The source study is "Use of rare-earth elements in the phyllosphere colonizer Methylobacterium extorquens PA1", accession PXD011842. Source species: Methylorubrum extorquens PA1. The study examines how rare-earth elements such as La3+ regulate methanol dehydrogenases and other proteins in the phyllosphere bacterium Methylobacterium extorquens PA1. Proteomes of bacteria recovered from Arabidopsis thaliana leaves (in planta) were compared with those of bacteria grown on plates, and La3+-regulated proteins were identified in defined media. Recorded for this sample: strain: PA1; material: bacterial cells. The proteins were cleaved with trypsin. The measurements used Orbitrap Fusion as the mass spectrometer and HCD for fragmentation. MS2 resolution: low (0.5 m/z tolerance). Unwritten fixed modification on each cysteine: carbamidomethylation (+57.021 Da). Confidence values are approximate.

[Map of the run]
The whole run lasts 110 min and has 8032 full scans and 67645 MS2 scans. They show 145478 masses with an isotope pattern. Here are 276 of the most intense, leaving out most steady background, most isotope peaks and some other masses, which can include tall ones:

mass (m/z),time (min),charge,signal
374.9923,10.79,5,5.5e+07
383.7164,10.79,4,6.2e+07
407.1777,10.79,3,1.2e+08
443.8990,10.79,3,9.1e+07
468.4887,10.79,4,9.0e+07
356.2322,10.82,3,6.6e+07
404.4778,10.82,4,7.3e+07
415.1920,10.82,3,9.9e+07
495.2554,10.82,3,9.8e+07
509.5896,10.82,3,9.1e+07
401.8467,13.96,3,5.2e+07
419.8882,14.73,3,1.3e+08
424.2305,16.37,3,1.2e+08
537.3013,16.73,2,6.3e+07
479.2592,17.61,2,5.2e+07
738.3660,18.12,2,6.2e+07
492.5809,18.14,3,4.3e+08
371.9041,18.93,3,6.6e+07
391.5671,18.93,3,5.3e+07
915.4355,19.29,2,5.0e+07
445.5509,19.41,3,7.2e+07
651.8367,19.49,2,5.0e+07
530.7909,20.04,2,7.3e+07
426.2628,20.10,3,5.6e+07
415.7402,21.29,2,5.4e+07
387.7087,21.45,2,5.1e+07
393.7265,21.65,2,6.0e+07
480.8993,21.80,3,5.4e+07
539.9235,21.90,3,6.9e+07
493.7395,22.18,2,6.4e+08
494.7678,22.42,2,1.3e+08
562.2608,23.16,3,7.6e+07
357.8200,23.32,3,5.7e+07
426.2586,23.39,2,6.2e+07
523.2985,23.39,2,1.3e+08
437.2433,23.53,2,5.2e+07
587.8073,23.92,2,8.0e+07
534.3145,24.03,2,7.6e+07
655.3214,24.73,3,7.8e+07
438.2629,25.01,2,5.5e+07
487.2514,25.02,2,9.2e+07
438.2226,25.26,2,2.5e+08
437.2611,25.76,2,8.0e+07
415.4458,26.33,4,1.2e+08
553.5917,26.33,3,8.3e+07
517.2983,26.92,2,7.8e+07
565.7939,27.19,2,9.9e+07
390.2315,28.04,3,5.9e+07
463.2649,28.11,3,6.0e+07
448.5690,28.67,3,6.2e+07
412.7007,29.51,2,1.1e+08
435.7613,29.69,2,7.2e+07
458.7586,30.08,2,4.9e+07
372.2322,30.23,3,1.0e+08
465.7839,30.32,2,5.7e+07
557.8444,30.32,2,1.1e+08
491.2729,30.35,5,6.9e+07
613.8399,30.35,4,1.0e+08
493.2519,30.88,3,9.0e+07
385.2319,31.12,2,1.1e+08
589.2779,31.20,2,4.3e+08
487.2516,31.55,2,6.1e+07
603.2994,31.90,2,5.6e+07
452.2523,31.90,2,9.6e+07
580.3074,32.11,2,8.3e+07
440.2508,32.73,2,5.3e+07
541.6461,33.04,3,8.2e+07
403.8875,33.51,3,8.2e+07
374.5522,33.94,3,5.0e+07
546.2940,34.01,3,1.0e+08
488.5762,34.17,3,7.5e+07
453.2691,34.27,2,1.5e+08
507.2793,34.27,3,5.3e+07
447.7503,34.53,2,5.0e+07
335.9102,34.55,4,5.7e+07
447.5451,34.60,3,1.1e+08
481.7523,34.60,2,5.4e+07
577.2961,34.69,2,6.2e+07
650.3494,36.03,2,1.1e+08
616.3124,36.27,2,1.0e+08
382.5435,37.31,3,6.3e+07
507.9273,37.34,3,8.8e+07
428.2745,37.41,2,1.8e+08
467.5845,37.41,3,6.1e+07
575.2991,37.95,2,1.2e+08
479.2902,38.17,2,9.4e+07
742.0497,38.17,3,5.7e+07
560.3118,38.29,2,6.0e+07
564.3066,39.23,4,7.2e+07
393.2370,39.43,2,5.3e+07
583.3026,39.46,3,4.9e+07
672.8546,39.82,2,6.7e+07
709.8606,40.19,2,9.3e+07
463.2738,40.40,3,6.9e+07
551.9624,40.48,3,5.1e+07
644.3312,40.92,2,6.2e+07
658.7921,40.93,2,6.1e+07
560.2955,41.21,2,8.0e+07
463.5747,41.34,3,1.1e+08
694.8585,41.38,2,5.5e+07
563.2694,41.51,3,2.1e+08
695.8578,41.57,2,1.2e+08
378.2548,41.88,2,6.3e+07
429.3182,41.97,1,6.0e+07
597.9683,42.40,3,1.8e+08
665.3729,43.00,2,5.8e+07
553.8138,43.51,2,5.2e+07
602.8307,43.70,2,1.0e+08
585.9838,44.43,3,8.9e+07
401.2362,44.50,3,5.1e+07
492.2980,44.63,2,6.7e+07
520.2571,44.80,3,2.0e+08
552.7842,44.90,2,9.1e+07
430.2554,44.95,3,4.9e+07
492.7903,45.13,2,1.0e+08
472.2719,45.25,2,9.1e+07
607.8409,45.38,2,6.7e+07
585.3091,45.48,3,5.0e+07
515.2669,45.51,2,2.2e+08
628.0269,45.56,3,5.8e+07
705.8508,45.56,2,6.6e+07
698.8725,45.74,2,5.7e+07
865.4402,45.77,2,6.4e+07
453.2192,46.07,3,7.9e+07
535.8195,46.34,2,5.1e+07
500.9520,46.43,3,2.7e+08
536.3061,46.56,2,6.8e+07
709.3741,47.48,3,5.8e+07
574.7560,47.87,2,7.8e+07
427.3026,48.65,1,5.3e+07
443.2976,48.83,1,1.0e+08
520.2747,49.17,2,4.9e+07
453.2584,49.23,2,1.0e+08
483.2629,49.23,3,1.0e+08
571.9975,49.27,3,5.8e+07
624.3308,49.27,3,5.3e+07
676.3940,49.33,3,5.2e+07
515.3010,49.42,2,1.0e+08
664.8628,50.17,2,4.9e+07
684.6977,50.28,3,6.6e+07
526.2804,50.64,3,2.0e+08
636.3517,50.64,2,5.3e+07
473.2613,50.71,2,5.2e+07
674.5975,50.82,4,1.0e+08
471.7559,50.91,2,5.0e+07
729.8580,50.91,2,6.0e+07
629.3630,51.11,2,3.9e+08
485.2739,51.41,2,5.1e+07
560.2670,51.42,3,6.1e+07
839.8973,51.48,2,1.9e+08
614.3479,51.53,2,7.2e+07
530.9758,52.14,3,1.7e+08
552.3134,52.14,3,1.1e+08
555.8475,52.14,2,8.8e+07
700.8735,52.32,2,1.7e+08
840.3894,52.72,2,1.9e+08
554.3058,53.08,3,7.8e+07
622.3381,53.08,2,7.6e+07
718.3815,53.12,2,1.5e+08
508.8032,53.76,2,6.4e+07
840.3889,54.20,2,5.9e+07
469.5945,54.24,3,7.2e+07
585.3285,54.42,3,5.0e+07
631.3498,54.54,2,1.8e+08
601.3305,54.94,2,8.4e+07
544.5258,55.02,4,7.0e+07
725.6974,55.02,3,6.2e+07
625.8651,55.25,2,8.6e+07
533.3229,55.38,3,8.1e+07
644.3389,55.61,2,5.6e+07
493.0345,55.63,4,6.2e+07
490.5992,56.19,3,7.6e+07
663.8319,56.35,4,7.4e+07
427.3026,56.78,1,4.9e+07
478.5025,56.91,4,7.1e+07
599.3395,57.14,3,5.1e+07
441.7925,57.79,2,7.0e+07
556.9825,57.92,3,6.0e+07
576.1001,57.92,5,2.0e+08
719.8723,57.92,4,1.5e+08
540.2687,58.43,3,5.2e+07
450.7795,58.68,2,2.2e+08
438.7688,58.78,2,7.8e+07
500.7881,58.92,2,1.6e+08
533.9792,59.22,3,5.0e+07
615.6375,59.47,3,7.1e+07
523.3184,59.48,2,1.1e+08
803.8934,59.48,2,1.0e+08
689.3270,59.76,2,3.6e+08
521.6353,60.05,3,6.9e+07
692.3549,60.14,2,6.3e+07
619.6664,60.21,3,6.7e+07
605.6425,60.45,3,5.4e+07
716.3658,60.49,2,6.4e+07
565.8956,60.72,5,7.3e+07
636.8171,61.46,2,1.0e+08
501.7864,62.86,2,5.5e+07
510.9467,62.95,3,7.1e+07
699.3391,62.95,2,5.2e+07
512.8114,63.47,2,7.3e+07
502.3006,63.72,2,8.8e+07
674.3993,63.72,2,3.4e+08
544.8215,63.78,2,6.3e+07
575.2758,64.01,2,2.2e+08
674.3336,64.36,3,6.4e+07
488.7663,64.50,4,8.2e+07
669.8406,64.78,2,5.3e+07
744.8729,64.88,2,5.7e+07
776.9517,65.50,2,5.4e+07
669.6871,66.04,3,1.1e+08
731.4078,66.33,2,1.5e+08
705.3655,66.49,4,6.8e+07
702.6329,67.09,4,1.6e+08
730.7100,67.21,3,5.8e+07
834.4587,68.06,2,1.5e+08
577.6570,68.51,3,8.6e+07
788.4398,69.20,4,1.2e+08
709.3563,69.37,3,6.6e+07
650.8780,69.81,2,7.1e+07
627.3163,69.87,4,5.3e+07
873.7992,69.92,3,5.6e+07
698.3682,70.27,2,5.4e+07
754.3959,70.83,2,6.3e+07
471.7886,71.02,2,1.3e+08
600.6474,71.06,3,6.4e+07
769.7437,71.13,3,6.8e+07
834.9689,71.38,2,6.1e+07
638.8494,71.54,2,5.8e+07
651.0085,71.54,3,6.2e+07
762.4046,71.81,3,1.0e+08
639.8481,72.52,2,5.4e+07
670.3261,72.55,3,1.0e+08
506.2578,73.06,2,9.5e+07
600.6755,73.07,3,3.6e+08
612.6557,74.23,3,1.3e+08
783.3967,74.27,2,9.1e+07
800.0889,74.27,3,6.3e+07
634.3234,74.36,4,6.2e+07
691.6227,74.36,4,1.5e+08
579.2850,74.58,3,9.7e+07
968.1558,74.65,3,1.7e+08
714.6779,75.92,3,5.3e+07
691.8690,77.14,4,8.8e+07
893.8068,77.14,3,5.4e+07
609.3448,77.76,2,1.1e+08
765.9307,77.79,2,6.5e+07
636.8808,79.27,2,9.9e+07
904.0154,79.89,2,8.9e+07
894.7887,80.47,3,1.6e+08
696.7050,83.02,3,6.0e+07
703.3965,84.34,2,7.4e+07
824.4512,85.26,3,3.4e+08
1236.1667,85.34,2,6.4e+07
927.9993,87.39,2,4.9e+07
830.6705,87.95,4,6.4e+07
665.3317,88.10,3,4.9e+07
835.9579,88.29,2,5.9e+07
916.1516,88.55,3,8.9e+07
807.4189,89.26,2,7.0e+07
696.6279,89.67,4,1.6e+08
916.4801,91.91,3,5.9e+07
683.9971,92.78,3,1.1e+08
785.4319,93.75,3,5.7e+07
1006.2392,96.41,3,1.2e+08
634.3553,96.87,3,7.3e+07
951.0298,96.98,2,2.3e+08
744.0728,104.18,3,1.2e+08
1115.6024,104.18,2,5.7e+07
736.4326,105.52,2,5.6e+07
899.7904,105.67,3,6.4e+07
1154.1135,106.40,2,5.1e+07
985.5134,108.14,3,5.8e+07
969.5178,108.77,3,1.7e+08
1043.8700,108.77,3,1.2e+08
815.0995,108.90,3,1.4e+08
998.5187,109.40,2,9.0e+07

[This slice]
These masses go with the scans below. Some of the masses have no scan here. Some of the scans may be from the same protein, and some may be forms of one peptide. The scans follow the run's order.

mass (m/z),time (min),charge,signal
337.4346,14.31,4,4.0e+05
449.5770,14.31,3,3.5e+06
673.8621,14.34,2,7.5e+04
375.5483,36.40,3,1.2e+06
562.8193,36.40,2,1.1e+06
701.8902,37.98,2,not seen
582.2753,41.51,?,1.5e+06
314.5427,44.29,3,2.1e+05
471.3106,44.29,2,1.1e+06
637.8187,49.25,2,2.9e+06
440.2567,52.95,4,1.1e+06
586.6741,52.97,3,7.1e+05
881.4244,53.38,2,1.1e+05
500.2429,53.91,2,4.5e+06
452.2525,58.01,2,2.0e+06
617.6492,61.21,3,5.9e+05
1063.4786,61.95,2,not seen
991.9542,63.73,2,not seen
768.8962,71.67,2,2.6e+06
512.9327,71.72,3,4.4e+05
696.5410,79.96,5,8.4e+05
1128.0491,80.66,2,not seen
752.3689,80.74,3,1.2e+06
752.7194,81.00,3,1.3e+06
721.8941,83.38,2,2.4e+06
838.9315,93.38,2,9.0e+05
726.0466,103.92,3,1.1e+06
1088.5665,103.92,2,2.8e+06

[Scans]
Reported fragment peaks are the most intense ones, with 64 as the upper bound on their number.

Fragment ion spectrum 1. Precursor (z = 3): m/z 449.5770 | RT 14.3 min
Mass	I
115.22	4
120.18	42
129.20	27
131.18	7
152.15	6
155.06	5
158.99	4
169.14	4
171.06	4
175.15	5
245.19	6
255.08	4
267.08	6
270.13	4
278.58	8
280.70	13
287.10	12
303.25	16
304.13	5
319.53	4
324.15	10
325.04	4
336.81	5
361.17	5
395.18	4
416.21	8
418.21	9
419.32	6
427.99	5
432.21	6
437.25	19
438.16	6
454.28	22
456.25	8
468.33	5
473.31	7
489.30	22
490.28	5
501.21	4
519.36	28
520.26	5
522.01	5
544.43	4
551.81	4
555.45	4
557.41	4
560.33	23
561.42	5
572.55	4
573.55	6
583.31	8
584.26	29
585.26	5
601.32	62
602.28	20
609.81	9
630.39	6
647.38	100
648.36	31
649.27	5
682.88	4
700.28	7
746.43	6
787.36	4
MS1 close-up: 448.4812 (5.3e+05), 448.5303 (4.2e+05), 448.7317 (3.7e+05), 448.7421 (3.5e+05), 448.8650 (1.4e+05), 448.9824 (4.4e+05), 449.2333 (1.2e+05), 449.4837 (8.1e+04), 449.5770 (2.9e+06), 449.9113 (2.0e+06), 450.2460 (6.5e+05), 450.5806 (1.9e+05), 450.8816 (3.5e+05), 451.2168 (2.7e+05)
Peak identities: 303.25 is y2 +RK; 418.21 is y3 +D; 489.30 is y4 +A; 560.33 is y5 +A; 280.70 is y5²⁺; 647.38 is y6 +S; 324.15 is y6²⁺; 746.43 is y7 +V; 609.81 is y12²⁺; 454.28 is b5; 601.32 is b6 +F; 787.36 is b8 +VS; 129.20 is y1-H2O; 169.14 is b2-NH3; 437.25 is b5-NH3; 583.31 is b6-H2O; 584.26 is b6-NH3; 456.25 is b10-H2O²⁺; 120.18 is immonium F; 438.16 is b5-NH3 13C; 490.28 is y4 13C; 561.42 is y5 13C; 585.26 is b6-NH3 13C; 602.28 is b6 13C; 648.36 is y6 13C
Best hit: KGPGNFVSAADRK (near certain)
From: Inositol-1-monophosphatase (BK022_18435, A0A1S1P2W4, Methylorubrum extorquens)

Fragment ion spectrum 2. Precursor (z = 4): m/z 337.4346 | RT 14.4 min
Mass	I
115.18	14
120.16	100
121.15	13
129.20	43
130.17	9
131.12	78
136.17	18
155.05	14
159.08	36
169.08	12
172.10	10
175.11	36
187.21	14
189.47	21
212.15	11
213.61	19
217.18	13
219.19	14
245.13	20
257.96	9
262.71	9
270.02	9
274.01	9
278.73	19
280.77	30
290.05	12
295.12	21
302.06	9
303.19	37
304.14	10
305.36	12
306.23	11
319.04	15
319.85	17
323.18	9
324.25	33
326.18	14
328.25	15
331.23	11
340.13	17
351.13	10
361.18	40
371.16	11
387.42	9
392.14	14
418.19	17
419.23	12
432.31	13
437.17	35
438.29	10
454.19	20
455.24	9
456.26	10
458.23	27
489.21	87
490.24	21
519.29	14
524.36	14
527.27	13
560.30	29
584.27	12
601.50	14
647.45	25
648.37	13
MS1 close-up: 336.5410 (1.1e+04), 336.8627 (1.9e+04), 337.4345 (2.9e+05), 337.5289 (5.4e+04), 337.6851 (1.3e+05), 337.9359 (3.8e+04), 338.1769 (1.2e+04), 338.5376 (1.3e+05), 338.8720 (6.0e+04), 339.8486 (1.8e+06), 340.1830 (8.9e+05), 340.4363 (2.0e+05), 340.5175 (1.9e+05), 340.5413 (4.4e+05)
The same neutral mass as scan 1, in a different charge state and at about the same time. The peaks in common include that scan's b5, y2, y3, y4, y5, y5²⁺ and y6²⁺.
Peak identities: 303.19 is y2 +RK; 418.19 is y3 +D; 489.21 is y4 +A; 560.30 is y5 +A; 280.77 is y5²⁺; 324.25 is y6²⁺ +S; 340.13 is b4; 454.19 is b5 +N; 169.08 is b2-NH3; 437.17 is b5-NH3; 120.16 is immonium F; 438.29 is b5-NH3 13C; 490.24 is y4 13C
Best hit: KGPGNFVSAADRK (near certain)
From: Inositol-1-monophosphatase (BK022_18435, A0A1S1P2W4, Methylorubrum extorquens)

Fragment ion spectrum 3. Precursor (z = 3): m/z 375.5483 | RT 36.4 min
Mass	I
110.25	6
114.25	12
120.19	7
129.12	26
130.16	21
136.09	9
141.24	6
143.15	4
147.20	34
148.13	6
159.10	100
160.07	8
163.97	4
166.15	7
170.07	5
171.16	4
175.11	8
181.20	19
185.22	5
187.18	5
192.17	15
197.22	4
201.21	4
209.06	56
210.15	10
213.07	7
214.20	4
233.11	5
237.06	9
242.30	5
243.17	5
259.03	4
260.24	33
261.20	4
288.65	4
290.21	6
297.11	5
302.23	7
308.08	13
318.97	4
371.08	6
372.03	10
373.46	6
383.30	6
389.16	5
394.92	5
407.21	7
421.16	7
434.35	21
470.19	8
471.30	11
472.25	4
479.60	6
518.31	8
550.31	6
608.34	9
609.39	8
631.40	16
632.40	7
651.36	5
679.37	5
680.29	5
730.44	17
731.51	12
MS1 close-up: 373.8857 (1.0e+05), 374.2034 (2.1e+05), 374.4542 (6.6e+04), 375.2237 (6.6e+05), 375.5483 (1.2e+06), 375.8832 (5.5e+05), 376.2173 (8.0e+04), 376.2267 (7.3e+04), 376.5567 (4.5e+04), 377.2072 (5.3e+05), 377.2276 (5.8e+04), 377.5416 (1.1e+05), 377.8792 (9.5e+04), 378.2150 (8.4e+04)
Peak identities: 147.20 is y1 +K; 260.24 is y2 +I; 518.31 is y4 +EE; 631.40 is y5 +I; 730.44 is y6 +V; 434.35 is y7²⁺ +H; 187.18 is b2 +SV; 129.12 is y1-H2O; 159.10 is a2; 632.40 is y5 13C
Best hit: SVAHVIEEIK (near certain)
From: Hopanoid biosynthesis associated radical SAM protein HpnJ (hpnJ, A0A1S1P5S0, Methylorubrum extorquens)

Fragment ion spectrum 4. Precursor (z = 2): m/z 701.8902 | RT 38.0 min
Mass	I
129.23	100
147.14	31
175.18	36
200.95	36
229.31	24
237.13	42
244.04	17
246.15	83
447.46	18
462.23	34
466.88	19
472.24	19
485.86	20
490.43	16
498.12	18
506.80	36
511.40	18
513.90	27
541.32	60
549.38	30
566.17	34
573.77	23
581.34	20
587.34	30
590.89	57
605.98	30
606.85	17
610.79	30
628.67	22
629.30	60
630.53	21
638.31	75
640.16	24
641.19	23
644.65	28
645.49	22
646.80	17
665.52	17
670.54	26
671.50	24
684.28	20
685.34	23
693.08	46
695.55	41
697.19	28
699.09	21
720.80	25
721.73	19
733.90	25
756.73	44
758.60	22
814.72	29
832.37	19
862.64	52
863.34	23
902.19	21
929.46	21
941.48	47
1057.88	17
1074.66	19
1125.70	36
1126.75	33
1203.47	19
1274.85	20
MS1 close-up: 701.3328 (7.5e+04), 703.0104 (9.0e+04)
Peak identities: 147.14 is y1 +K; 462.23 is y4 +ALM; 1074.66 is y9; 1203.47 is y10 +E; 1274.85 is y11 +A; 638.31 is y11²⁺; 670.54 is b6; 941.48 is b8 +RD; 506.80 is b9²⁺ +A; 1125.70 is b10 +L; 129.23 is y1-H2O; 693.08 is precursor-H2O²⁺
Best hit: KAEEVLRDALMK (near certain)
From: Inositol-1-monophosphatase (BK022_18435, A0A1S1P2W4, Methylorubrum extorquens)

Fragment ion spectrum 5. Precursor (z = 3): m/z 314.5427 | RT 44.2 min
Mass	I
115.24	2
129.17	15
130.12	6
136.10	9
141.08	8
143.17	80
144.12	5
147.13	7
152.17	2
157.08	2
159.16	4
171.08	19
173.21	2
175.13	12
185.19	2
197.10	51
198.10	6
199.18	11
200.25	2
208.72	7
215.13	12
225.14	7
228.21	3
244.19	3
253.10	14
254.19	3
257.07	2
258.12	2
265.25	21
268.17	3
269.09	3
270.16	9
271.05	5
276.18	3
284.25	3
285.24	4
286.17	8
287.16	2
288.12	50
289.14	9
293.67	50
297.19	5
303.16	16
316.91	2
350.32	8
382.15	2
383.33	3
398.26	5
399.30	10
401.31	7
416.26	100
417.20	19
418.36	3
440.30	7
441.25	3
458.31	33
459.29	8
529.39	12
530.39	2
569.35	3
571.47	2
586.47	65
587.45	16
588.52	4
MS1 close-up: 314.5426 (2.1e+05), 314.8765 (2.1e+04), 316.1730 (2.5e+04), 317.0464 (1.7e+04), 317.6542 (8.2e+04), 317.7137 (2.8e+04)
Peak identities: 147.13 is y1 +K; 303.16 is y2 +R; 416.26 is y3 +L; 529.39 is y4 +L; 265.25 is y4²⁺; 586.47 is y5 +G; 293.67 is y5²⁺; 350.32 is y6²⁺ +I; 129.17 is y1-H2O; 399.30 is y3-NH3; 215.13 is a2; 417.20 is y3 13C; 530.39 is y4 13C; 587.45 is y5 13C
Best hit: ELIGLLRK (near certain)
From: Inositol-1-monophosphatase (BK022_18435, A0A1S1P2W4, Methylorubrum extorquens)

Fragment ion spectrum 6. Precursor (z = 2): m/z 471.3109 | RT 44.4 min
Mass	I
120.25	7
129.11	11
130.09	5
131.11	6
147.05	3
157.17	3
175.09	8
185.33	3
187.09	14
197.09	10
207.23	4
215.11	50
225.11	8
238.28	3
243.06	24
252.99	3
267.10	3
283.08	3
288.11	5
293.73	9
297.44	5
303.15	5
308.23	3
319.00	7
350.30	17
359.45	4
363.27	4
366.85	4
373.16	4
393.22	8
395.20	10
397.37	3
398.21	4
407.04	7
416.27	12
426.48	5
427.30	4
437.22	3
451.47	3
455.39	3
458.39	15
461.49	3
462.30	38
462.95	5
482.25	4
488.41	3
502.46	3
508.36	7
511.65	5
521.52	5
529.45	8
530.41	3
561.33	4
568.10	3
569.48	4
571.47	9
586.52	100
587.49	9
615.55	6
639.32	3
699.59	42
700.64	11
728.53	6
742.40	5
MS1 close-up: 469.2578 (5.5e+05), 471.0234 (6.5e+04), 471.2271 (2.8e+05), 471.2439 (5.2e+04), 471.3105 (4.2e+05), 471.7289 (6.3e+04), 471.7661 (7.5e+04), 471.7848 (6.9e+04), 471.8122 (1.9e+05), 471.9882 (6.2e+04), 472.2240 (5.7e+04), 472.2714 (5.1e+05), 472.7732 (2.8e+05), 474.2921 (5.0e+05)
The same neutral mass as scan 5, in a different charge state and at about the same time. Recurring here: that scan's y1, y2, y3, y4, y5, y5²⁺ and y6²⁺.
Peak identities: 147.05 is y1 +K; 303.15 is y2 +R; 416.27 is y3 +L; 529.45 is y4 +L; 586.52 is y5 +G; 293.73 is y5²⁺; 699.59 is y6 +I; 350.30 is y6²⁺; 243.06 is b2 +EL; 639.32 is b6; 129.11 is y1-H2O; 569.48 is y5-NH3; 225.11 is b2-H2O; 395.20 is b4-H2O; 508.36 is b5-H2O; 215.11 is a2; 462.30 is precursor-H2O²⁺; 530.41 is y4 13C; 587.49 is y5 13C; 700.64 is y6 13C
Best hit: ELIGLLRK (near certain)
From: Inositol-1-monophosphatase (BK022_18435, A0A1S1P2W4, Methylorubrum extorquens)

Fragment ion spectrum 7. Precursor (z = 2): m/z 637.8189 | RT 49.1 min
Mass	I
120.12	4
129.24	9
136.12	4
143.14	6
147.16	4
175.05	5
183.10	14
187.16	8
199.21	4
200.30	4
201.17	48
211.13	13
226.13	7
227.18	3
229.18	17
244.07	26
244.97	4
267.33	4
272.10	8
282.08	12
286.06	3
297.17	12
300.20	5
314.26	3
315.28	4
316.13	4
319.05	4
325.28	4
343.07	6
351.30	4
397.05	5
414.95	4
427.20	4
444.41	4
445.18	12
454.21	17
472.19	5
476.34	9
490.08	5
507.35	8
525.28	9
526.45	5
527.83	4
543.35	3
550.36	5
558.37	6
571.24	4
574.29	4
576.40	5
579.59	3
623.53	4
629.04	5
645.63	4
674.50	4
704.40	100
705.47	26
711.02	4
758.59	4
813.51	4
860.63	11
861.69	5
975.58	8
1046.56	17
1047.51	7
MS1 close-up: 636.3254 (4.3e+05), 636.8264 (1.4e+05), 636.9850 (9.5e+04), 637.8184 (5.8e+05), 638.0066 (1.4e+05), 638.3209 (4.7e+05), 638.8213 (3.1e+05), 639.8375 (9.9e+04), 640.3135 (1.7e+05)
Peak identities: 147.16 is y1 +K; 476.34 is y4 +SEI; 704.40 is y6 +PM; 860.63 is y8 +GV; 975.58 is y9 +D; 1046.56 is y10 +A; 229.18 is b2 +EV; 300.20 is b3 +A; 472.19 is b5 +DG; 571.24 is b6 +V; 129.24 is y1-H2O; 211.13 is b2-H2O; 282.08 is b3-H2O; 454.21 is b5-H2O; 201.17 is a2; 543.35 is a6; 705.47 is y6 13C; 861.69 is y8 13C; 1047.51 is y10 13C
Best hit: EVADGVPMSEIK (near certain)
From: Hopanoid biosynthesis associated radical SAM protein HpnJ (hpnJ, A0A1S1P5S0, Methylorubrum extorquens)

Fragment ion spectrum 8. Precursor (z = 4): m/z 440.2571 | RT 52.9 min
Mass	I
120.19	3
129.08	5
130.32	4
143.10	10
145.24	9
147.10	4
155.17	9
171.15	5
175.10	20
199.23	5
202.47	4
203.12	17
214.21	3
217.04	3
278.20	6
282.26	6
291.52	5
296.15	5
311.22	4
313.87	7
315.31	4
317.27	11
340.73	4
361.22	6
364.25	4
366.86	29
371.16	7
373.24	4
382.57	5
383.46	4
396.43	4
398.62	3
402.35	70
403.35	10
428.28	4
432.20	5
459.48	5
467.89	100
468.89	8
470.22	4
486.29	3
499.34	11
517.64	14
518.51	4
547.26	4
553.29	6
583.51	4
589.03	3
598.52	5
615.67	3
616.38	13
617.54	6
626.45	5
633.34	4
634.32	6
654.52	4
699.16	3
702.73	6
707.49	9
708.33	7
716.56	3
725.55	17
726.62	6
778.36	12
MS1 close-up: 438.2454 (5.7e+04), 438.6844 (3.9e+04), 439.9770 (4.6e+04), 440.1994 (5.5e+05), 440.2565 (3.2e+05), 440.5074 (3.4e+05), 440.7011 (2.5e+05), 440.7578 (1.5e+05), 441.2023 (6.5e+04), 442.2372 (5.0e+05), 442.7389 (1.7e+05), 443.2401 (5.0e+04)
Peak identities: 175.10 is y1 +R; 432.20 is y3 +TR; 633.34 is y6 +SGG; 317.27 is y6²⁺; 366.86 is y7²⁺ +V; 402.35 is y8²⁺ +A; 467.89 is y9²⁺ +M; 517.64 is y10²⁺ +V; 583.51 is b5; 654.52 is b6 +A; 725.55 is b7 +A; 616.38 is y6-NH3; 707.49 is b7-H2O; 199.23 is a2; 617.54 is y6-NH3 13C; 726.62 is b7 13C
Best hit: LLKEVAAVMAVSGGTRR (near certain)
From: Inositol-1-monophosphatase (BK022_18435, A0A1S1P2W4, Methylorubrum extorquens)

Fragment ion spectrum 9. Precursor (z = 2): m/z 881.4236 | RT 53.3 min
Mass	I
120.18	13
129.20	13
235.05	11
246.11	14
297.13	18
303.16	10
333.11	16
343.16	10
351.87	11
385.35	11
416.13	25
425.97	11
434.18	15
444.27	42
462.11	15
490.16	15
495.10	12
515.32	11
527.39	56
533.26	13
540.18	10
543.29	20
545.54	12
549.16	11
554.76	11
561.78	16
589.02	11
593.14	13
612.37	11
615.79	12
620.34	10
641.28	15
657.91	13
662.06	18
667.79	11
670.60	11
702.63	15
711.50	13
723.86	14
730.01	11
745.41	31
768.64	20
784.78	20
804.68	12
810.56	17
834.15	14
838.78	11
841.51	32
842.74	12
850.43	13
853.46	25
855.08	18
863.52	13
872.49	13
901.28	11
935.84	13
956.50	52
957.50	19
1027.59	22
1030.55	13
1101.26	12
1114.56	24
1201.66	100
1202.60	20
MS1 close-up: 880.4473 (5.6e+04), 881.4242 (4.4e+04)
Peak identities: 246.11 is y2 +AR; 527.39 is y5 +PLA; 841.51 is y9; 956.50 is y10 +D; 1027.59 is y11 +A; 1114.56 is y12 +S; 1201.66 is y13 +S; 462.11 is b5; 297.13 is b4-H2O; 444.27 is b5-H2O; 543.29 is b6-H2O; 434.18 is a5; 533.26 is a6; 620.34 is a7; 872.49 is precursor-H2O²⁺; 120.18 is immonium F; 957.50 is y10 13C; 1202.60 is y13 13C
Best hit: EAGGFVSSADGGAEPLAAR (near certain)
From: Inositol-1-monophosphatase (BK022_18435, A0A1S1P2W4, Methylorubrum extorquens)

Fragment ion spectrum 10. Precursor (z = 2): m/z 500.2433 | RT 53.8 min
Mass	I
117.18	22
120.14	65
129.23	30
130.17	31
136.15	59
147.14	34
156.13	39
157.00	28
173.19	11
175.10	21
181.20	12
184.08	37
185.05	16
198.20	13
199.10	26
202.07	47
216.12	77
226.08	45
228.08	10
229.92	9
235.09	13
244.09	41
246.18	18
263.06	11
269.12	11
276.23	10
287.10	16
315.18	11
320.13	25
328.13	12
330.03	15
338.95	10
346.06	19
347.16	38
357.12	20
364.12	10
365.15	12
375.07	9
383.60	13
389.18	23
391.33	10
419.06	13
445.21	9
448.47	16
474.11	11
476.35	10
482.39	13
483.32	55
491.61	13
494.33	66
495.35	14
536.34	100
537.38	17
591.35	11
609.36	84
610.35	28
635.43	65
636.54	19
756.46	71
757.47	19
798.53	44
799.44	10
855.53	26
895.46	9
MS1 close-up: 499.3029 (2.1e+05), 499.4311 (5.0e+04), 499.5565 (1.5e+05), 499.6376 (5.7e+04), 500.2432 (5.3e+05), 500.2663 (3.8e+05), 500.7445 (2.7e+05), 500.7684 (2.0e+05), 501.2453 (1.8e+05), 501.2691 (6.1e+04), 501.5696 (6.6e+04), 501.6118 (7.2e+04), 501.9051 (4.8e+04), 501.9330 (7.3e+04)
Peak identities: 147.14 is y1 +K; 246.18 is y2 +V; 347.16 is y3 +T; 494.33 is y4 +F; 609.36 is y5 +D; 756.46 is y6 +F; 244.09 is b2 +NE; 391.33 is b3 +F; 476.35 is y4-H2O; 591.35 is y5-H2O; 226.08 is b2-H2O; 216.12 is a2; 120.14 is immonium F; 495.35 is y4 13C; 610.35 is y5 13C; 757.47 is y6 13C
Best hit: NEFDFTVK (near certain)
From: Hopanoid biosynthesis associated radical SAM protein HpnJ (hpnJ, A0A1S1P5S0, Methylorubrum extorquens)

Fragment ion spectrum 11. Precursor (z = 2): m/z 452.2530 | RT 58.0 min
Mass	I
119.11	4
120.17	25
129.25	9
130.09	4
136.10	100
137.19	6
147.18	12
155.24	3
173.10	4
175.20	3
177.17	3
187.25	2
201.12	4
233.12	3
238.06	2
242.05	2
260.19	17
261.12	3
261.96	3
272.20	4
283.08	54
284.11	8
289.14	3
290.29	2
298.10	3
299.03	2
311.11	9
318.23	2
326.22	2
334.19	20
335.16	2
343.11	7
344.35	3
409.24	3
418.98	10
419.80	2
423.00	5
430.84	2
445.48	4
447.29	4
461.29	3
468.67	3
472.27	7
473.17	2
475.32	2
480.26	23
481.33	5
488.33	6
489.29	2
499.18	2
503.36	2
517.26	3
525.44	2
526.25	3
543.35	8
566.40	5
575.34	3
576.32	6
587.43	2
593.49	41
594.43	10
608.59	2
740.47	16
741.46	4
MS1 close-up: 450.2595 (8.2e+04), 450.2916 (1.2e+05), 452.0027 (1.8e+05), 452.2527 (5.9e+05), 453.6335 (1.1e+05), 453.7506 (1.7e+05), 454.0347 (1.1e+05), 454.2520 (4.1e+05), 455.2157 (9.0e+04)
Peak identities: 147.18 is y1 +K; 260.19 is y2 +L; 480.26 is y4 +GY; 593.49 is y5 +I; 740.47 is y6 +F; 311.11 is b2 +YF; 129.25 is y1-H2O; 575.34 is y5-H2O; 576.32 is y5-NH3; 283.08 is a2; 120.17 is immonium F; 594.43 is y5 13C; 741.46 is y6 13C
Best hit: YFIGYLK (near certain)
From: Hopanoid biosynthesis associated radical SAM protein HpnJ (hpnJ, A0A1S1P5S0, Methylorubrum extorquens)

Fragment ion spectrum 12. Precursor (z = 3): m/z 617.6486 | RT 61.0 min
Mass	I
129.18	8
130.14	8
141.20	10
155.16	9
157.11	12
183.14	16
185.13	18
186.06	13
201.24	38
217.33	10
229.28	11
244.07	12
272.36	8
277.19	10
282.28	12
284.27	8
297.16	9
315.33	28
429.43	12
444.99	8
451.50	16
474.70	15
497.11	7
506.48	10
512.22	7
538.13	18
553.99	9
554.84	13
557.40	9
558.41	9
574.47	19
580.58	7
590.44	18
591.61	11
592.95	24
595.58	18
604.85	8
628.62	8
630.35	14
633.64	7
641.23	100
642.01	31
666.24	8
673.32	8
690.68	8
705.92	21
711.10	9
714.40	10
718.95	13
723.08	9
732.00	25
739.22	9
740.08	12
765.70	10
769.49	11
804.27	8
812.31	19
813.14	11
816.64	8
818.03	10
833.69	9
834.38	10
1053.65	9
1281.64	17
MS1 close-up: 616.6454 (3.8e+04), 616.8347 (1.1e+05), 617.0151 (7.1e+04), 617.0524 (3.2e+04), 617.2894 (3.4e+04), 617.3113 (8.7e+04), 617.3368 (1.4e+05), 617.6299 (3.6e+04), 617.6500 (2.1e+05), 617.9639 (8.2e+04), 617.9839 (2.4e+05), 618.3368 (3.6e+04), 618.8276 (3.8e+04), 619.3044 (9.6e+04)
Peak identities: 538.13 is y4; 641.23 is y11²⁺; 690.68 is y12²⁺ +V; 718.95 is y13²⁺ +G; 812.31 is y15²⁺ +AD; 229.28 is b2 +EV; 628.62 is b12²⁺; 157.11 is y1-H2O; 201.24 is a2; 272.36 is a3
Best hit: EVADGVPMSEIKGLSYR (very likely)
From: Hopanoid biosynthesis associated radical SAM protein HpnJ (hpnJ, A0A1S1P5S0, Methylorubrum extorquens)

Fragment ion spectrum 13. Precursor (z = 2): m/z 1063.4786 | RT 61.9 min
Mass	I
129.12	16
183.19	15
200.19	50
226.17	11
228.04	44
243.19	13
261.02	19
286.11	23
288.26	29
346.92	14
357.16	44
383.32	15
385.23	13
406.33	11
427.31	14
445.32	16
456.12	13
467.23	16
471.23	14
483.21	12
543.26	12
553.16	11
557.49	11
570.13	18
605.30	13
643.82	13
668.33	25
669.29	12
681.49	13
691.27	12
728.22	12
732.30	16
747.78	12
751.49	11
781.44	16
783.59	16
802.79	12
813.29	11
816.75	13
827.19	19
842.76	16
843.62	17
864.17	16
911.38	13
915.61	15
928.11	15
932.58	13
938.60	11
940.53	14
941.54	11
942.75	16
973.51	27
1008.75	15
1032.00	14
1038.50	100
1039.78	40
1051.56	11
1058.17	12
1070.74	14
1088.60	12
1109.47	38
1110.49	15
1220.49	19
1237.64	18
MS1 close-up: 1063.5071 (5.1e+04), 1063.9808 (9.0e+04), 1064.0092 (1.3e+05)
Peak identities: 406.33 is y3 +CAR; 553.16 is y4 +F; 668.33 is y5 +D; 781.44 is y6 +I; 1038.50 is y8 +PC; 1109.47 is y9 +A; 1237.64 is y10 +Q; 385.23 is b4; 1088.60 is b12; 669.29 is y5 13C; 1110.49 is y9 13C
Best hit: VAVDAAGSM[Oxidation]AQAPCIDFCAR (near certain)
From: Hopanoid biosynthesis associated radical SAM protein HpnJ (hpnJ, A0A1S1P5S0, Methylorubrum extorquens)

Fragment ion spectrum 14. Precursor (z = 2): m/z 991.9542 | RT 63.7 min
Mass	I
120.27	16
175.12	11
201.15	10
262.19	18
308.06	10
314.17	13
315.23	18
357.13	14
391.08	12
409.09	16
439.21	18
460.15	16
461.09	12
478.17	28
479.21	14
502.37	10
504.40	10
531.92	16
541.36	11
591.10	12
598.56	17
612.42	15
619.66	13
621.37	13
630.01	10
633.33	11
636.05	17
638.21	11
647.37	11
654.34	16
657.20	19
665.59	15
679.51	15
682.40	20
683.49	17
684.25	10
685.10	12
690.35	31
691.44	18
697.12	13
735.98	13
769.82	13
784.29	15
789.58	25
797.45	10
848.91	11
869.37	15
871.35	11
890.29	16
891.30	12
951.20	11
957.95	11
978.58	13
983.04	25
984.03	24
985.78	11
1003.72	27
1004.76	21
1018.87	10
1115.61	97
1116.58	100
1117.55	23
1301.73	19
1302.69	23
Peak identities: 175.12 is y1 +R; 439.21 is y3 +TY; 633.33 is y5 +GH; 690.35 is y6 +G; 789.58 is y7 +V; 1115.61 is y10 +PQT; 1301.73 is y11 +W; 262.19 is b2 +CT; 409.09 is b3 +F; 682.40 is b5 +CL; 391.08 is b3-H2O; 541.36 is a4; 654.34 is a5; 983.04 is precursor-H2O²⁺; 120.27 is immonium F; 691.44 is y6 13C
Best hit: CTFCLWPQTVGGHTYR (near certain)
From: Hopanoid biosynthesis associated radical SAM protein HpnJ (hpnJ, A0A1S1P5S0, Methylorubrum extorquens)

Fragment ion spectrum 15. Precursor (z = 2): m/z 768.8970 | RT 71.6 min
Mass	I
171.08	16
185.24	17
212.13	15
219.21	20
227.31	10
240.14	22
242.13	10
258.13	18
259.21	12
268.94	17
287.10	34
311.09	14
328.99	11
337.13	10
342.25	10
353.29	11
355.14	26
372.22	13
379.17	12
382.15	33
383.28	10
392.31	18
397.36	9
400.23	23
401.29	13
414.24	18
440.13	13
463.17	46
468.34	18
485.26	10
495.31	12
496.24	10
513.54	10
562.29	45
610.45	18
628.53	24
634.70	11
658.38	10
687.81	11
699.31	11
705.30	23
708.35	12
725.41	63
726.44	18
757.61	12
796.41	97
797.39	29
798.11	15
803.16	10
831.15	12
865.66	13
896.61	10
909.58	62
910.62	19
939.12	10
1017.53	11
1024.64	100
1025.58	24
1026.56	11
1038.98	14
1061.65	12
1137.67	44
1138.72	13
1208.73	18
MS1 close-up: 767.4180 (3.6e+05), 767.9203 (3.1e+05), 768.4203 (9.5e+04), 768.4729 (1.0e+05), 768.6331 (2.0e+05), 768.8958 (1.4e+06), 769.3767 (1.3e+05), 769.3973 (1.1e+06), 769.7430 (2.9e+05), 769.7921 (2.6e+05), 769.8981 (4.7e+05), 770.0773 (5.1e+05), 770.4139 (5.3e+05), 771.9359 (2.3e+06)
Peak identities: 392.31 is y3 +CGR; 463.17 is y4 +A; 562.29 is y5 +V; 725.41 is y6 +Y; 796.41 is y7 +A; 909.58 is y8 +L; 1024.64 is y9 +D; 1137.67 is y10 +L; 1208.73 is y11 +A; 171.08 is b2 +LG; 258.13 is b3 +S; 400.23 is b5 +AA; 513.54 is b6 +L; 628.53 is b7 +D; 708.35 is y6-NH3; 240.14 is b3-H2O; 382.15 is b5-H2O; 495.31 is b6-H2O; 610.45 is b7-H2O; 372.22 is a5; 485.26 is a6; 383.28 is b5-H2O 13C; 726.44 is y6 13C; 797.39 is y7 13C; 910.62 is y8 13C; 1025.58 is y9 13C; 1138.72 is y10 13C
Best hit: LGSAALDLAYVACGR (near certain)
From: Inositol-1-monophosphatase (BK022_18435, A0A1S1P2W4, Methylorubrum extorquens)

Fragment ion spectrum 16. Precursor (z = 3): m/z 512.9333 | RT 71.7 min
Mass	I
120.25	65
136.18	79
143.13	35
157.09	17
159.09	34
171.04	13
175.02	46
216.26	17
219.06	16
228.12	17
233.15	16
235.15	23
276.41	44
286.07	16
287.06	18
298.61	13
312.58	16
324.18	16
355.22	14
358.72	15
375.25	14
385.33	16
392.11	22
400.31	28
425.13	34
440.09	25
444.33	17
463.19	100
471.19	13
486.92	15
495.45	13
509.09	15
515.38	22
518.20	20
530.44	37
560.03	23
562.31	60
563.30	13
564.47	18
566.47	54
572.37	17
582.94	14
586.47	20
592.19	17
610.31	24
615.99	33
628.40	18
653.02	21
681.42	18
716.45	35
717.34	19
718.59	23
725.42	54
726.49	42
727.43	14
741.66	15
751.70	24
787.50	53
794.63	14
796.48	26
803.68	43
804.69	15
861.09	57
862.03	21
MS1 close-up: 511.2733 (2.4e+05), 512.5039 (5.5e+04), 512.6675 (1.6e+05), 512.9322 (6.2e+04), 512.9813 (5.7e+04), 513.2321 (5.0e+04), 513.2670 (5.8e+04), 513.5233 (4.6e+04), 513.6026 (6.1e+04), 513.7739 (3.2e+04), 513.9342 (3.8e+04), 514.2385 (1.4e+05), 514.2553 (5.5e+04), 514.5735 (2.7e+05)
The same neutral mass as scan 15, in a different charge state and at about the same time. Recurring here: that scan's b2, b5, b7, y3, y4, y5, y6 and y7.
Peak identities: 175.02 is y1 +R; 392.11 is y3 +CG; 463.19 is y4 +A; 562.31 is y5 +V; 725.42 is y6 +Y; 796.48 is y7 +A; 171.04 is b2 +LG; 400.31 is b5 +SAA; 628.40 is b7 +LD; 741.66 is b8 +L; 143.13 is a2; 136.18 is immonium Y; 563.30 is y5 13C
Best hit: LGSAALDLAYVACGR (near certain)
From: Inositol-1-monophosphatase (BK022_18435, A0A1S1P2W4, Methylorubrum extorquens)

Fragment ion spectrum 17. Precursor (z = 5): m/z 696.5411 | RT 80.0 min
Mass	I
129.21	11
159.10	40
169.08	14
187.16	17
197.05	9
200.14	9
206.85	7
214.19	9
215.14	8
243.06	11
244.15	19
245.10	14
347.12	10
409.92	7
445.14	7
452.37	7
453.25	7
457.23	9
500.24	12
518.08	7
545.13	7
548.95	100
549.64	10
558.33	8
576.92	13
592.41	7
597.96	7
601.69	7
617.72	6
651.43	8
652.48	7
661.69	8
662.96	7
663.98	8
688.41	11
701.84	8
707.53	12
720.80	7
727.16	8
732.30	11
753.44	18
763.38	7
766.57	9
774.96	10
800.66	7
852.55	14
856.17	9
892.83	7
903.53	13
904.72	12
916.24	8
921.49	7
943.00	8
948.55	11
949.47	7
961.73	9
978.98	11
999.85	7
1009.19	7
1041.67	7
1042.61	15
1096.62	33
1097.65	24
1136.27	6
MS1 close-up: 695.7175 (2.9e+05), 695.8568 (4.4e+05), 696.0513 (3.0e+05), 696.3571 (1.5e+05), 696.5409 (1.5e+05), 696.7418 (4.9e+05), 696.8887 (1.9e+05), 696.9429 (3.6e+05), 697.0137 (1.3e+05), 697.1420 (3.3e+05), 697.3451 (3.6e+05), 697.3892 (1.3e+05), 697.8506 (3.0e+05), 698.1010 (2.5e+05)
Peak identities: 753.44 is y6; 852.55 is y7 +V; 500.24 is y8²⁺ +F; 1096.62 is y9 +P; 548.95 is y9²⁺; 727.16 is y12²⁺ +DQL; 187.16 is b2 +DA; 457.23 is b5 +NGV; 774.96 is b14²⁺; 948.55 is b17²⁺ +MTD; 169.08 is b2-H2O; 159.10 is a2; 1097.65 is y9 13C
Best hit: DANGVVVHNEDREIMTDMDQLPFVTSVYKR (very likely)
From: Hopanoid biosynthesis associated radical SAM protein HpnJ (hpnJ, A0A1S1P5S0, Methylorubrum extorquens)

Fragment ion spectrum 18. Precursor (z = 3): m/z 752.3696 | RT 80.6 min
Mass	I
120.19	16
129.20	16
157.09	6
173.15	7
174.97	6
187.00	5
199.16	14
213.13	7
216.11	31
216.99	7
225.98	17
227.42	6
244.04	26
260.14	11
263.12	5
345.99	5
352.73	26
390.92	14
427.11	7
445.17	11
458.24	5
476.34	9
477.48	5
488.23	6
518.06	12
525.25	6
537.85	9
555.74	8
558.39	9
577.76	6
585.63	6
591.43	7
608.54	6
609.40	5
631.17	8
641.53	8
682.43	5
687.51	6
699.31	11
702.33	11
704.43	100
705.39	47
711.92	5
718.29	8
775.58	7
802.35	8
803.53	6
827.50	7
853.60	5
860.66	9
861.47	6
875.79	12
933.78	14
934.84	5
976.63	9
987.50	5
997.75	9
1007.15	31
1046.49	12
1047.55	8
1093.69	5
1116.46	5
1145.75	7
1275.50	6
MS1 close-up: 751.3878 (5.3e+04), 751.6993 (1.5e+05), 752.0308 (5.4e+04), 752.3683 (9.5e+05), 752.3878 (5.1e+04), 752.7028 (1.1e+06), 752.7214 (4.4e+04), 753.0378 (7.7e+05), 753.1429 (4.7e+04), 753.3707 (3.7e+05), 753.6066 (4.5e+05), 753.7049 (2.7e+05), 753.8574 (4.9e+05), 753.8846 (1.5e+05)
Against scan 7, this peptide measures about 980.46 Da heavier. Recurring here: that scan's y4, y6, y8 and y10.
Peak identities: 260.14 is y2 +IK; 476.34 is y4 +SE; 704.43 is y6 +PM; 352.73 is y6²⁺; 860.66 is y8 +GV; 1046.49 is y10 +AD; 1145.75 is y11 +V; 702.33 is y13²⁺ +KE; 875.79 is y16²⁺ +FTV; 244.04 is b2 +NE; 390.92 is b3 +F; 555.74 is b9²⁺; 933.78 is b17²⁺; 129.20 is y1-H2O; 458.24 is y4-H2O; 225.98 is b2-H2O; 216.11 is a2; 120.19 is immonium F; 705.39 is y6 13C; 861.47 is y8 13C; 1047.55 is y10 13C
Best hit: NEFDFTVKEVADGVPMSEIK (near certain)
From: Hopanoid biosynthesis associated radical SAM protein HpnJ (hpnJ, A0A1S1P5S0, Methylorubrum extorquens)

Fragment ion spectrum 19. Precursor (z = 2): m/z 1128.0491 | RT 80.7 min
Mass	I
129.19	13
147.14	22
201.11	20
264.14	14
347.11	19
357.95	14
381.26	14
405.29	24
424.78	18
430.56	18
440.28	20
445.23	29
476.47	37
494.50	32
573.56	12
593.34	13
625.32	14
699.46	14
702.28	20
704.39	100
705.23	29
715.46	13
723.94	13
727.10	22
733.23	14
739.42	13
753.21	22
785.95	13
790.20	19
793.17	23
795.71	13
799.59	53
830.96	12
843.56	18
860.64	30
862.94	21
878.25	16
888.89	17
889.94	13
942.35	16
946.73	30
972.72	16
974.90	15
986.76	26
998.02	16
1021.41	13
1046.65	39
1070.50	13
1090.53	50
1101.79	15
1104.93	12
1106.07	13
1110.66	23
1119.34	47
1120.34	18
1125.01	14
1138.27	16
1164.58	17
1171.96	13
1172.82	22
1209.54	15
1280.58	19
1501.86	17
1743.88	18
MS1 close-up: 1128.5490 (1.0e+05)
Same neutral mass as scan 18, in a different charge state and at about the same time. Recurring here: scan 18's y4, y6, y8, y10 and y13²⁺.
Peak identities: 147.14 is y1 +K; 476.47 is y4 +SEI; 704.39 is y6 +PM; 860.64 is y8 +GV; 1046.65 is y10 +AD; 573.56 is y11²⁺ +V; 702.28 is y13²⁺ +KE; 1501.86 is y14 +V; 1110.66 is b9; 1209.54 is b10 +V; 1280.58 is b11 +A; 727.10 is b13²⁺ +DG; 129.19 is y1-H2O; 843.56 is y8-NH3; 625.32 is a5; 1119.34 is precursor-H2O²⁺; 705.23 is y6 13C
Best hit: NEFDFTVKEVADGVPMSEIK (near certain)
From: Hopanoid biosynthesis associated radical SAM protein HpnJ (hpnJ, A0A1S1P5S0, Methylorubrum extorquens)

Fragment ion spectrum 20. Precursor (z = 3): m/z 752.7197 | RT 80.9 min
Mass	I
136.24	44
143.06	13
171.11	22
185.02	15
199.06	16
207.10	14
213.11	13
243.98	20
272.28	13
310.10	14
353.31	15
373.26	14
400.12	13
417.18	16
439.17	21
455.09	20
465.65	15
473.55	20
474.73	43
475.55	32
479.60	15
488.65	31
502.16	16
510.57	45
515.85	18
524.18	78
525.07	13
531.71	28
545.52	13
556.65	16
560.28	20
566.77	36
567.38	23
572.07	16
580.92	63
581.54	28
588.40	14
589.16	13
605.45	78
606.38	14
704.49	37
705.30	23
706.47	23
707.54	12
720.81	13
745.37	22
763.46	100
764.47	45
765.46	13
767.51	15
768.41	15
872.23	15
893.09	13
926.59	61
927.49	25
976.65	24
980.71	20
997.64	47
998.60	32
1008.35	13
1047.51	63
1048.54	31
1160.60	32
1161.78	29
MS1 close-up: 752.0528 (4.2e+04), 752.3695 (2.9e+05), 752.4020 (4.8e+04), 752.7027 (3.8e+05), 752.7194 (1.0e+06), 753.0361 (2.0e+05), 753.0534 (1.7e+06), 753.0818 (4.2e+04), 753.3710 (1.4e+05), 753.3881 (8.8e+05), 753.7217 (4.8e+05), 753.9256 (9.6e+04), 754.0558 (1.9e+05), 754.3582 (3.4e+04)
Peak identities: 605.45 is y5; 706.47 is y6 +T; 763.46 is y7 +G; 926.59 is y8 +Y; 997.64 is y9 +A; 976.65 is b9; 1047.51 is b10 +A; 524.18 is b10²⁺; 1160.60 is b11 +L; 580.92 is b11²⁺; 588.40 is y5-NH3; 572.07 is b11-H2O²⁺; 136.24 is immonium Y; 606.38 is y5 13C; 707.54 is y6 13C; 764.47 is y7 13C; 927.49 is y8 13C; 998.60 is y9 13C; 1048.54 is b10 13C; 1161.78 is b11 13C
Best hit: VSGRQDFADALVAYGTPYLGR (near certain)
From: Inositol-1-monophosphatase (BK022_18435, A0A1S1P2W4, Methylorubrum extorquens)

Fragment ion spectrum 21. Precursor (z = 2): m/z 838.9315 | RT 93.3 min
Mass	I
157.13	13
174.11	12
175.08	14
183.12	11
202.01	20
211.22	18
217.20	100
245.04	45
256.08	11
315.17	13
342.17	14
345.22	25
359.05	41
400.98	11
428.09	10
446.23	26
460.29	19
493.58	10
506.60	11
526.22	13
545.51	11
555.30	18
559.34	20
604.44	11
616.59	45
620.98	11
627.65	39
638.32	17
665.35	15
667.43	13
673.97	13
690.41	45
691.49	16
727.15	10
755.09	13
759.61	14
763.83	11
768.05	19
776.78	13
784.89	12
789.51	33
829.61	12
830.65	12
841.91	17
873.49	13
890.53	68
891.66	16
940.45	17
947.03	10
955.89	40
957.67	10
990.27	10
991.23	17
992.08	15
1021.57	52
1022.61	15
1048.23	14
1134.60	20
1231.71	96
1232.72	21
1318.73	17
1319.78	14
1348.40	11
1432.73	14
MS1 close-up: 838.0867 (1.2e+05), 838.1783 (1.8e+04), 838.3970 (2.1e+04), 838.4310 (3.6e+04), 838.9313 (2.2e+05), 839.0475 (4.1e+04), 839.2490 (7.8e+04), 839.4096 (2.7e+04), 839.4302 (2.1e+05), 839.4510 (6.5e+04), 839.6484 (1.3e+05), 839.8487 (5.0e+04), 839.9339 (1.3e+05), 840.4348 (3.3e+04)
Peak identities: 175.08 is y1 +R; 345.22 is y3 +AV; 460.29 is y4 +D; 559.34 is y5 +V; 690.41 is y6 +M; 789.51 is y7 +V; 890.53 is y8 +T; 1021.57 is y9 +M; 1134.60 is y10 +L; 1231.71 is y11 +P; 616.59 is y11²⁺; 1318.73 is y12 +S; 1432.73 is y13 +N; 245.04 is b2 +MI; 359.05 is b3 +N; 446.23 is b4 +S; 157.13 is y1-H2O; 873.49 is y8-NH3; 342.17 is b3-NH3; 526.22 is b5-NH3; 638.32 is b6-H2O; 217.20 is a2; 691.49 is y6 13C; 891.66 is y8 13C; 1022.61 is y9 13C; 1232.72 is y11 13C; 1319.78 is y12 13C
Best hit: MINSPLMTVMVDAVR (near certain)
From: Inositol-1-monophosphatase (BK022_18435, A0A1S1P2W4, Methylorubrum extorquens)

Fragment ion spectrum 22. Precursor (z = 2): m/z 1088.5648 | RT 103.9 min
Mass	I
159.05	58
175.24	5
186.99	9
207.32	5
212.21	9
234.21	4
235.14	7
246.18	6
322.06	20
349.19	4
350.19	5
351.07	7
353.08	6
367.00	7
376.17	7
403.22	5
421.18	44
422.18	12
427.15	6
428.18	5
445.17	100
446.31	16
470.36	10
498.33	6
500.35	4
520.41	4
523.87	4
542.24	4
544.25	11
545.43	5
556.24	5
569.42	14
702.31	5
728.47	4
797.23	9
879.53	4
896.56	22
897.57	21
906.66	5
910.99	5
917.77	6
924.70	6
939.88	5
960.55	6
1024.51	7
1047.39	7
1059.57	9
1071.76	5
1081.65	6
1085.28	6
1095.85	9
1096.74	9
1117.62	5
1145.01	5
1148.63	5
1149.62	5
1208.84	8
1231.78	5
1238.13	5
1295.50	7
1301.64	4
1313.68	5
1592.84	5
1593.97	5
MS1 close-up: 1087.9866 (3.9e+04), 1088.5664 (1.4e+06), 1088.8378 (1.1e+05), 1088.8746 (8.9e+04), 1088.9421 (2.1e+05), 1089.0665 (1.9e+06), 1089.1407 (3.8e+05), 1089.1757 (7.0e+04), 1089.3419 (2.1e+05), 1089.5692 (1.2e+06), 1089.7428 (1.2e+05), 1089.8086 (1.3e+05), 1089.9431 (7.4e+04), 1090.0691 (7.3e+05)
Peak identities: 234.21 is y2 +SK; 445.17 is y4 +PN; 544.25 is y5 +V; 728.47 is y7 +AL; 896.56 is y9 +PA; 1024.51 is y10 +Q; 1095.85 is y11 +A; 1208.84 is y12 +L; 1592.84 is y15 +PTW; 797.23 is y15²⁺; 235.14 is b2 +SF; 421.18 is b3 +W; 1081.65 is b8; 427.15 is y4-H2O; 879.53 is y9-NH3; 403.22 is b3-H2O; 207.32 is a2; 556.24 is a4; 159.05 is immonium W; 422.18 is b3 13C; 446.31 is y4 13C; 545.43 is y5 13C; 1593.97 is y15 13C
Best hit: SFWYPTWLAQPAALVPNSK (near certain)
From: Hopanoid biosynthesis associated radical SAM protein HpnJ (hpnJ, A0A1S1P5S0, Methylorubrum extorquens)

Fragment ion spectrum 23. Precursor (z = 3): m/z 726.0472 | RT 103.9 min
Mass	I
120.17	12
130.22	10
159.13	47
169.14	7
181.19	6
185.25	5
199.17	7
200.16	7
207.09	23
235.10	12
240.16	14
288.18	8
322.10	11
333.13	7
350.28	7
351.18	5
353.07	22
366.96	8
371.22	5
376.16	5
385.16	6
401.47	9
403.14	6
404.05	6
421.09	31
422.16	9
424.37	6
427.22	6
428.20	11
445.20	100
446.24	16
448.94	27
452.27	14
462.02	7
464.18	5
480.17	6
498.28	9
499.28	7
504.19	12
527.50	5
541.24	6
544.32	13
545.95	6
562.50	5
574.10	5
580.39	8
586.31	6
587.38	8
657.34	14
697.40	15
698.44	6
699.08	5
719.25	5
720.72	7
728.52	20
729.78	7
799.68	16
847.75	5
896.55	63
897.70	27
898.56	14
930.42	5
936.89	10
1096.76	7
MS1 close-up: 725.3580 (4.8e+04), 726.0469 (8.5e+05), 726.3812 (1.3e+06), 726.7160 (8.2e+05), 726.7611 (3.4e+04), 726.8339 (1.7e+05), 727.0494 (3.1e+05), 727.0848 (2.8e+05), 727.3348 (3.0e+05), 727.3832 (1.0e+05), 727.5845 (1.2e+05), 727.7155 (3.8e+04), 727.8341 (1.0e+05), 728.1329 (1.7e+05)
Same neutral mass as scan 22, at another charge and at about the same time. Shared peaks include scan 22's b2, b3, y4, y5, y7 and y9.
Peak identities: 445.20 is y4; 544.32 is y5 +V; 657.34 is y6 +L; 728.52 is y7 +A; 896.55 is y9 +PA; 448.94 is y9²⁺; 235.10 is b2 +SF; 421.09 is b3 +W; 427.22 is y4-H2O; 428.20 is y4-NH3; 403.14 is b3-H2O; 207.09 is a2; 120.17 is immonium F; 159.13 is immonium W; 422.16 is b3 13C; 446.24 is y4 13C; 897.70 is y9 13C
Best hit: SFWYPTWLAQPAALVPNSK (near certain)
From: Hopanoid biosynthesis associated radical SAM protein HpnJ (hpnJ, A0A1S1P5S0, Methylorubrum extorquens)

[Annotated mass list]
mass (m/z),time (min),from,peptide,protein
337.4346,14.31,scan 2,KGPGNFVSAADRK,Inositol-1-monophosphatase (A0A1S1P2W4)
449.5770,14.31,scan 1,KGPGNFVSAADRK,Inositol-1-monophosphatase (A0A1S1P2W4)
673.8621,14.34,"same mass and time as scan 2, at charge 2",KGPGNFVSAADRK,Inositol-1-monophosphatase (A0A1S1P2W4)
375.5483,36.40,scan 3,SVAHVIEEIK,hpnJ
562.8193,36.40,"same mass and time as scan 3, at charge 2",SVAHVIEEIK,hpnJ
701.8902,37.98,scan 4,KAEEVLRDALMK,Inositol-1-monophosphatase (A0A1S1P2W4)
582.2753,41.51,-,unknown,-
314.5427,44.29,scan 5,ELIGLLRK,Inositol-1-monophosphatase (A0A1S1P2W4)
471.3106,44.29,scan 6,ELIGLLRK,Inositol-1-monophosphatase (A0A1S1P2W4)
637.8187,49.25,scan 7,EVADGVPMSEIK,hpnJ
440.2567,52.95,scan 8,LLKEVAAVMAVSGGTRR,Inositol-1-monophosphatase (A0A1S1P2W4)
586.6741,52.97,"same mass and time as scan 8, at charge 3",LLKEVAAVMAVSGGTRR,Inositol-1-monophosphatase (A0A1S1P2W4)
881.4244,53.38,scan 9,EAGGFVSSADGGAEPLAAR,Inositol-1-monophosphatase (A0A1S1P2W4)
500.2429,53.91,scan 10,NEFDFTVK,hpnJ
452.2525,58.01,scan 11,YFIGYLK,hpnJ
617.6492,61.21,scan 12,EVADGVPMSEIKGLSYR,hpnJ
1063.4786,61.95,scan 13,VAVDAAGSM[Oxidation]AQAPCIDFCAR,hpnJ
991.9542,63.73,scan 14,CTFCLWPQTVGGHTYR,hpnJ
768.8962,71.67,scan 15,LGSAALDLAYVACGR,Inositol-1-monophosphatase (A0A1S1P2W4)
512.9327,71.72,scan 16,LGSAALDLAYVACGR,Inositol-1-monophosphatase (A0A1S1P2W4)
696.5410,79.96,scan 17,DANGVVVHNEDREIMTDMDQLPFVTSVYKR,hpnJ
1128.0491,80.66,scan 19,NEFDFTVKEVADGVPMSEIK,hpnJ
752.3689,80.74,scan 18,NEFDFTVKEVADGVPMSEIK,hpnJ
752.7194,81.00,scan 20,VSGRQDFADALVAYGTPYLGR,Inositol-1-monophosphatase (A0A1S1P2W4)
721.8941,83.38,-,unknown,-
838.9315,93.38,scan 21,MINSPLMTVMVDAVR,Inositol-1-monophosphatase (A0A1S1P2W4)
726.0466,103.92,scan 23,SFWYPTWLAQPAALVPNSK,hpnJ
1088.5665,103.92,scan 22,SFWYPTWLAQPAALVPNSK,hpnJ

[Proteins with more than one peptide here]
- Scans 1, 2, 4, 5, 6, 8, 9, 15, 16, 20 and 21: 8 peptides of Inositol-1-monophosphatase (BK022_18435, A0A1S1P2W4, Methylorubrum extorquens). These scans cover residues 1-15, 36-59, 144-164, 170-201, 224-242 and 254-261 of its 264 residues.
- Scans 3, 7, 10, 11, 12, 13, 14, 17, 18, 19, 22 and 23: 10 peptides of Hopanoid biosynthesis associated radical SAM protein HpnJ (hpnJ, A0A1S1P5S0, Methylorubrum extorquens). These scans cover residues 30-48, 107-181, 188-194, 210-225 and 228-237 of its 474 residues.